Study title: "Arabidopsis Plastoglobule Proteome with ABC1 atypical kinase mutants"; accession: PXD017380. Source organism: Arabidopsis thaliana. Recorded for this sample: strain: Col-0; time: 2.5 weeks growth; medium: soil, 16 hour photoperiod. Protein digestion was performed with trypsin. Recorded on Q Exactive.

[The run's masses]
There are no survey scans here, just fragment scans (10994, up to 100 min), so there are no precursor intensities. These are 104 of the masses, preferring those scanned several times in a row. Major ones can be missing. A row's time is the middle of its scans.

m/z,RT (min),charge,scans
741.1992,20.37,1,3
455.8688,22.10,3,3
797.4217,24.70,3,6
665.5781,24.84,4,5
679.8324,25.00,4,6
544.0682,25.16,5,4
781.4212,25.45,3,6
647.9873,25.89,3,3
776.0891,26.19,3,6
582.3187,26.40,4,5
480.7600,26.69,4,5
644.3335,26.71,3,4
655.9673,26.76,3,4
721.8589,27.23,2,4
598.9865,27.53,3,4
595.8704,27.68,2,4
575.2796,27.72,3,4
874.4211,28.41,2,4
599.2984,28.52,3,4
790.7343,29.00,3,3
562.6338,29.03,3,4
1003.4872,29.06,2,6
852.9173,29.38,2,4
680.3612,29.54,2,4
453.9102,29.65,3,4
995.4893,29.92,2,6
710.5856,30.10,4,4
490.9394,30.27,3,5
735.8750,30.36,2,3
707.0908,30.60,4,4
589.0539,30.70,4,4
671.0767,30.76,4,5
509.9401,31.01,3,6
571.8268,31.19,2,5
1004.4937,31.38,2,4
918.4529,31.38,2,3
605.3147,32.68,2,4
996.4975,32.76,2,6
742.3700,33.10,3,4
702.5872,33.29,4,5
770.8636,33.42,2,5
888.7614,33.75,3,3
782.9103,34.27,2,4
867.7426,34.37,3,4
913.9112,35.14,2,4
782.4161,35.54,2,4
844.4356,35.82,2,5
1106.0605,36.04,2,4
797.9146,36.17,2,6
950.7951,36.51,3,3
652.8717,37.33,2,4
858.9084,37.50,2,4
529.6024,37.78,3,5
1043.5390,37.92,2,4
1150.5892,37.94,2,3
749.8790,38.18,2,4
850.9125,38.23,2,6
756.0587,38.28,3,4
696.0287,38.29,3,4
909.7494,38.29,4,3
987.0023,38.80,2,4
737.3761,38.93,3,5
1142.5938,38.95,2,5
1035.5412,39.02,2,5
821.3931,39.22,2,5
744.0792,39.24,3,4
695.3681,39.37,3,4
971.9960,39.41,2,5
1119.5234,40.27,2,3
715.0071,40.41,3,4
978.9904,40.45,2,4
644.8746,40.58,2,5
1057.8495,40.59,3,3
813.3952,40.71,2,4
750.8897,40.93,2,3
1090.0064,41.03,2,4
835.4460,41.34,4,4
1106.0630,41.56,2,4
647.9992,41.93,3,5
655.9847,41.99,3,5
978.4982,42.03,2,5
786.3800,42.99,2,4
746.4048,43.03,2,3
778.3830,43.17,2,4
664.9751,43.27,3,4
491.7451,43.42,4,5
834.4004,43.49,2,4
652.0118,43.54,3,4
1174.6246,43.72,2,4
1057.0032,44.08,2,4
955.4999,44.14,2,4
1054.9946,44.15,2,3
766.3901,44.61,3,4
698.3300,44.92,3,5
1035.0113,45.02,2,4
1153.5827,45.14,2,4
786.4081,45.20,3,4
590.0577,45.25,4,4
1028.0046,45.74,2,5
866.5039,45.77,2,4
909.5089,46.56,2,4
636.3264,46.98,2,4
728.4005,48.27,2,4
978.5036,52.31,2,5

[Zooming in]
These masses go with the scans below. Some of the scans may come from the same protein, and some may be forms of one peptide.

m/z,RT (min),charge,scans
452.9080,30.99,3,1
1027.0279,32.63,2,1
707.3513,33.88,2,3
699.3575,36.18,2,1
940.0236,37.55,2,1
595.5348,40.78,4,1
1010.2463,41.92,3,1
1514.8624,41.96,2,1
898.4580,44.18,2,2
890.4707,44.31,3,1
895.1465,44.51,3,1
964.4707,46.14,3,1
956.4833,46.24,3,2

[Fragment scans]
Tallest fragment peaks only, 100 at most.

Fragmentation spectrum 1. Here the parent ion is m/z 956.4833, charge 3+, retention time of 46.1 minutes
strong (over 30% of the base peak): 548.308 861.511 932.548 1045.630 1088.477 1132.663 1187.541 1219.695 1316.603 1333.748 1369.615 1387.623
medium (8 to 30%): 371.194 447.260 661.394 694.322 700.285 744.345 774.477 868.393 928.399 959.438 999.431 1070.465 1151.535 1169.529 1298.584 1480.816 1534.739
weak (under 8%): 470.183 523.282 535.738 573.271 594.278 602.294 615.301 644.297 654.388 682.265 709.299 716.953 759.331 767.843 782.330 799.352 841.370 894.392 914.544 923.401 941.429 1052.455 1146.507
Possible peptides:
1. LSTSPEENTEVEAFNSSLASLITSVNK, 99%
Annotation: b4-H2O = 371.194, y4 = 447.260, y5 = 548.308, b6 = 615.301, y6 = 661.394, int PEENTE = 700.285, b7 = 744.345, y7 = 774.477, b8-NH3 = 841.370, y8 = 861.511, y9-H2O = 914.544, y9 = 932.548, b9-H2O = 941.429, b9 = 959.438, y10 = 1045.630, b10-H2O = 1070.465, b10 = 1088.477, y11 = 1132.663, b11-H2O = 1169.529, b11 = 1187.541, y12 = 1219.695, b12-H2O = 1298.584, b12 = 1316.603, y13 = 1333.748, b13-H2O = 1369.615, b13 = 1387.623, y14 = 1480.816

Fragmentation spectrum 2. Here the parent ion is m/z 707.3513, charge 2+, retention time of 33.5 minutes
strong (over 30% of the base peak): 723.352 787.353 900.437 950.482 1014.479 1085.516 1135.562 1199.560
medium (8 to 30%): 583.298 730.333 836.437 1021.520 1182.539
Possible peptides:
1. TINANIGM[Oxidation]FGTMK, 90%
2. TINANIGMFGTM[Oxidation]K, 10%
Positional isomers that this scan does not fully resolve.
Annotation (top candidate): y5 = 583.298, y7-CH4SO = 723.352, y6 = 730.333, y7 = 787.353, y8-CH4SO = 836.437, y8 = 900.437, y9-CH4SO = 950.482, y9 = 1014.479, y10-CH4SO = 1021.520, y10 = 1085.516, y11-CH4SO = 1135.562, y11-NH3 = 1182.539, y11 = 1199.560

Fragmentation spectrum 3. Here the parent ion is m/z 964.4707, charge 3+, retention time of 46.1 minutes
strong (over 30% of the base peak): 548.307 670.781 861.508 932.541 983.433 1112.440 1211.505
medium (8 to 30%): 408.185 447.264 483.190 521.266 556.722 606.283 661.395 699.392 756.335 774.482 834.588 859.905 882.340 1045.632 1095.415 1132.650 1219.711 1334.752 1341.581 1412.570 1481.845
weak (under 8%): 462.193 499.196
Possible peptides:
1. LSTSPEENTEVEAFNSSLASLITSVNK, carrying an aluminium ion in place of three protons (+23.958 Da) at an undetermined site, 40%
Annotation: y4 = 447.264, y5 = 548.307, y6 = 661.395, y7 = 774.482, y8 = 861.508, b8 = 882.340, y9 = 932.541, y10 = 1045.632, b10-NH3 = 1095.415, b10 = 1112.440, y11 = 1132.650, b11 = 1211.505, y12 = 1219.711

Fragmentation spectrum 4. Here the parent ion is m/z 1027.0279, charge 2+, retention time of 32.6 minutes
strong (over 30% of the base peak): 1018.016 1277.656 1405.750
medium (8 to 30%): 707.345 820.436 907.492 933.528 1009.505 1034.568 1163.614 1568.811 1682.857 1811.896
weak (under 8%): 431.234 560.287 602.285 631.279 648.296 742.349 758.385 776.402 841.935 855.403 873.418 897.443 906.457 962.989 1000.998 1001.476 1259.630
Possible peptides:
1. QLENYKNETILFEQQR, 99%
Annotation: y3 = 431.234, y4 = 560.287, b5-NH3 = 631.279, b5 = 648.296, y5 = 707.345, b6-H2O = 758.385, b6 = 776.402, y6 = 820.436, y13 2+ = 841.935, b7-NH3 = 873.418, y14-H2O 2+ = 897.443, y14 2+ = 906.457, y7 = 933.528, y15 2+ = 962.989, b8-H2O = 1001.476, p-H2O 2+ = 1018.016, y8 = 1034.568, y9 = 1163.614, y10-H2O = 1259.630, y10 = 1277.656, y11 = 1405.750, y12 = 1568.811, y13 = 1682.857, y14 = 1811.896

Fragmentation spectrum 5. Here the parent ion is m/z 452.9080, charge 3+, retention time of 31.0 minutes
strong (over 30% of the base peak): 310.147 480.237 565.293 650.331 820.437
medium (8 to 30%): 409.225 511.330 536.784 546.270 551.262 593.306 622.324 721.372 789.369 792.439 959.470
Possible peptides:
1. NIGLGLDQHVPGH, 99%
Annotation: y3 = 310.147, y4 = 409.225, y9 2+ = 480.237, y10 2+ = 536.784, y5 = 546.270, y11 2+ = 565.293, y7 = 789.369, y9 = 959.470

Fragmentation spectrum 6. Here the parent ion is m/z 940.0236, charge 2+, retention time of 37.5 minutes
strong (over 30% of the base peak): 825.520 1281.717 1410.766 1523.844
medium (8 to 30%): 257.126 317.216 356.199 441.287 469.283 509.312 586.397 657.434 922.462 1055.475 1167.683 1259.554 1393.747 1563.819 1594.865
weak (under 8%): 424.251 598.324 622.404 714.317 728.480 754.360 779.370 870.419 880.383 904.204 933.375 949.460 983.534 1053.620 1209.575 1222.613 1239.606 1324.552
Possible peptides:
1. VGQAIENNDLPAAGLVLGK, 99%
Annotation: int GQA = 257.126, y3 = 317.216, b4 = 356.199, a5 = 441.287, b5 = 469.283, int PAAGLV = 509.312, y6 = 586.397, b6 = 598.324, y7 = 657.434, y8 = 728.480, y9 = 825.520, y11 = 1053.620, y12 = 1167.683, b12 = 1222.613, y13 = 1281.717, y14-NH3 = 1393.747, y14 = 1410.766, y15 = 1523.844, y16 = 1594.865

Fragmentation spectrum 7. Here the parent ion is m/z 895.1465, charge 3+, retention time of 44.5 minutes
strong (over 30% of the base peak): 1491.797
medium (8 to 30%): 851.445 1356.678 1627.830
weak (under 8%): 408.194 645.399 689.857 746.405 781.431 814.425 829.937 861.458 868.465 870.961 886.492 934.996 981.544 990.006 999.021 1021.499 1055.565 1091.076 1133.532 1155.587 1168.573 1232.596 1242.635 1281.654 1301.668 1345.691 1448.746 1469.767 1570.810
Possible peptides:
1. VFQQALQGAIGTLNSC[Propionamide]LSNELHLR, 90%
Annotation: y6 = 781.431, y14 2+ = 814.425, y7-NH3 = 851.445, y7 = 868.465, y15 2+ = 870.961, y17 2+ = 934.996, y8 = 981.544, y18-H2O 2+ = 990.006, y18 2+ = 999.021, y19 2+ = 1055.565, y20 2+ = 1091.076, y9 = 1155.587, y10 = 1242.635, y11 = 1356.678, y12 = 1469.767, y13 = 1570.810, y14 = 1627.830

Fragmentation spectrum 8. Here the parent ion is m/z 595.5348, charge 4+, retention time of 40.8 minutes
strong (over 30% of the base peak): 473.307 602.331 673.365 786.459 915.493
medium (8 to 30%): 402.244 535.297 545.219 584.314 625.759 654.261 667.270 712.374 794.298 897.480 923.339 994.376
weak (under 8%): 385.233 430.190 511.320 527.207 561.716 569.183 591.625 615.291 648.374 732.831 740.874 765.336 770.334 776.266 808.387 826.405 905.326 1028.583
Possible peptides:
1. NSDIDPQEAQQTLEIAEANLR, carrying an aluminium ion in place of three protons (+23.958 Da) at an undetermined site, 90%
Annotation: y3 = 402.244, b4 = 430.190, b5 = 569.183, y5-H2O = 584.314, y5 = 602.331, y6 = 673.365, y7 = 786.459, b7 = 794.298, y8-H2O = 897.480, b8-H2O = 905.326, y8 = 915.493, b8 = 923.339, b9 = 994.376, y9 = 1028.583

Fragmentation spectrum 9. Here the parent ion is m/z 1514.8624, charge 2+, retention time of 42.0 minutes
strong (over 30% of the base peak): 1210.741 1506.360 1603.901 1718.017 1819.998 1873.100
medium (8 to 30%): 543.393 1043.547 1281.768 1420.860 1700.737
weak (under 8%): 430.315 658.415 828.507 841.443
Possible peptides:
1. EIILSTNSGQIGVLANHAPIATAVDIGILK, 90%
Annotation: y5 = 543.393, y6 = 658.415, y8 = 828.507, b8-NH3 = 841.443, b10 = 1043.547, y12 = 1210.741, y13 = 1281.768, p-NH3 2+ = 1506.360, y16 = 1603.901, y19 = 1873.100

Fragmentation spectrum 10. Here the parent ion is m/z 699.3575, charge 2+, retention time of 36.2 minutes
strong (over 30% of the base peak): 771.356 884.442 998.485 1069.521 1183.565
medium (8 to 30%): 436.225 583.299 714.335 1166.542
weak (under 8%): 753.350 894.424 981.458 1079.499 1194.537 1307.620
Compared with scan 2, this peptide measures about 15.99 Da lighter. Shared peaks include scan 2's y5. Moved by the same mass: that scan's y6 to 714.335, y7 to 771.356, y8 to 884.442, y9 to 998.485, y10 to 1069.521.
Possible peptides:
1. TINANIGMFGTMK, 90%
Annotation: y4 = 436.225, y5 = 583.299, y6 = 714.335, y7-H2O = 753.350, y7 = 771.356, y8 = 884.442, y9-NH3 = 981.458, y9 = 998.485, y10 = 1069.521, y11-NH3 = 1166.542, y11 = 1183.565

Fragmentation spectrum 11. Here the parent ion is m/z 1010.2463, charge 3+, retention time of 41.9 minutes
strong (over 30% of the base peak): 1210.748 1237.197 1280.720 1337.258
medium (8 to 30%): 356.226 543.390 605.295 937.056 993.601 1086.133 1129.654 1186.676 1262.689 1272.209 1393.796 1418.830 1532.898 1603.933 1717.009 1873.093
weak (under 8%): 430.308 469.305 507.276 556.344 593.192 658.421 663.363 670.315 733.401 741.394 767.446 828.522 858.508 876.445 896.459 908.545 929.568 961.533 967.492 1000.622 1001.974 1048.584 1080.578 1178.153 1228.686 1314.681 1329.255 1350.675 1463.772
Same neutral mass as scan 9, in a different charge state and at about the same time. Shared peaks include that scan's y5, y6, y8, y12, y16 and y19.
Possible peptides:
1. EIILSTNSGQIGVLANHAPIATAVDIGILK, 99%
Annotation: b3 = 356.226, y4 = 430.308, b4 = 469.305, y5 = 543.390, b5 = 556.344, y6 = 658.421, y8 = 828.522, y18 2+ = 908.545, y9 = 929.568, y19 2+ = 937.056, y20 2+ = 993.601, y10 = 1000.622, y22 2+ = 1086.133, y23 2+ = 1129.654, y24-NH3 2+ = 1178.153, y24 2+ = 1186.676, y12 = 1210.748, y25-NH3 2+ = 1228.686, y25 2+ = 1237.197, y26-NH3 2+ = 1272.209, y26 2+ = 1280.720, y27 2+ = 1337.258, y28 2+ = 1393.796, y14 = 1418.830, y15 = 1532.898, y16 = 1603.933, y17 = 1717.009, y19 = 1873.093

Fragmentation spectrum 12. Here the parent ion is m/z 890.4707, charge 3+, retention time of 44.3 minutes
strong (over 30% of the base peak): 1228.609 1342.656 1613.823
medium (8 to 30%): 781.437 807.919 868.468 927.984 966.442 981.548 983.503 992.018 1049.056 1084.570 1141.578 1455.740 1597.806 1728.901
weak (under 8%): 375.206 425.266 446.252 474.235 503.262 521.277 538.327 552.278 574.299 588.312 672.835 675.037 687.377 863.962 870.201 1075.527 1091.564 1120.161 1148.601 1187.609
Compared with scan 7, the neutral mass is about 14.03 Da lighter. Shared peaks include scan 7's y6, y7 and y8. Moved by the same mass: scan 7's y9 to 1141.578, y10 to 1228.609, y11 to 1342.656, y12 to 1455.740, y14 to 1613.823.
Possible peptides:
1. VFQQALQGAIGTLNSC[Carbamidomethyl]LSNELHLR, 99%
Annotation: b3 = 375.206, y3 = 425.266, b4 = 503.262, b5 = 574.299, b6 = 687.377, y6 = 781.437, y15 2+ = 863.962, y7 = 868.468, y17 2+ = 927.984, y8 = 981.548, y18-NH3 2+ = 983.503, y18 2+ = 992.018, y9 = 1141.578, y10 = 1228.609, y11 = 1342.656, y12 = 1455.740, y14 = 1613.823

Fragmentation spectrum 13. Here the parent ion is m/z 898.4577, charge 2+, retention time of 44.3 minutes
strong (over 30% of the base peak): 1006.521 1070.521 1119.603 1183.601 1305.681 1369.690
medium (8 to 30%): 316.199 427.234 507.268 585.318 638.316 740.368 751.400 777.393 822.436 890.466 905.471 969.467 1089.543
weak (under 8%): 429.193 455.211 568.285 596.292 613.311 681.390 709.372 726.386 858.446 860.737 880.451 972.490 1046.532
Possible peptides:
1. LANQWLTM[Oxidation]ALMGGFAR, 99%
Annotation: b4 = 427.234, int NQW = 429.193, y5 = 507.268, a5 = 585.318, b5-NH3 = 596.292, b5 = 613.311, y6 = 638.316, b6-NH3 = 709.372, b6 = 726.386, y13-H2O 2+ = 740.368, y7 = 751.400, y8 = 822.436, y9-CH4SO = 905.471, y9 = 969.467, y10-CH4SO = 1006.521, y10 = 1070.521, y11-CH4SO = 1119.603, y11 = 1183.601, y12-CH4SO = 1305.681, y12 = 1369.690

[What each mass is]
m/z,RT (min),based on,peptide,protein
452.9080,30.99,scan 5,NIGLGLDQHVPGH,At1g68590
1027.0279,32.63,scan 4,QLENYKNETILFEQQR,atpF
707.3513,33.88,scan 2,TINANIGM[Oxidation]FGTMK (site uncertain),atpF
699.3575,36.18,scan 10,TINANIGMFGTMK,atpF
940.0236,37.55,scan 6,VGQAIENNDLPAAGLVLGK,At4g02530
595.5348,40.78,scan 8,NSDIDPQEAQQTLEIAEANLR + an aluminium ion in place of three protons (+23.958 Da) (site open),atpE
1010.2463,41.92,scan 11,EIILSTNSGQIGVLANHAPIATAVDIGILK,atpE
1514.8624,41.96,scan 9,EIILSTNSGQIGVLANHAPIATAVDIGILK,atpE
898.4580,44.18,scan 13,LANQWLTM[Oxidation]ALMGGFAR,atpE
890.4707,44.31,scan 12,VFQQALQGAIGTLNSC[Carbamidomethyl]LSNELHLR,atpF
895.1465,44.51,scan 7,VFQQALQGAIGTLNSC[Propionamide]LSNELHLR,atpF
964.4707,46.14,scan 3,LSTSPEENTEVEAFNSSLASLITSVNK + an aluminium ion in place of three protons (+23.958 Da) (site open) (only a guess),"At4g02530, if the peptide is right"
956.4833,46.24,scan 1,LSTSPEENTEVEAFNSSLASLITSVNK,At4g02530

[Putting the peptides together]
- Scans 1 and 6: 2 peptides of Thylakoid lumenal 16.5 kDa protein, chloroplastic (At4g02530, O22773). These scans cover residues 122-140 and 157-183 of its 216 residues. Scan 3 may belong here too.
- Scans 2, 4, 7, 10 and 12: 3 peptides of ATP synthase subunit b, chloroplastic (atpF, P56759). These scans cover residues 120-135 and 144-180 of its 184 residues.
- Scans 8, 9, 11 and 13: 3 peptides of ATP synthase epsilon chain, chloroplastic (atpE, P09468). These scans cover residues 21-50, 53-68 and 84-104 of its 132 residues.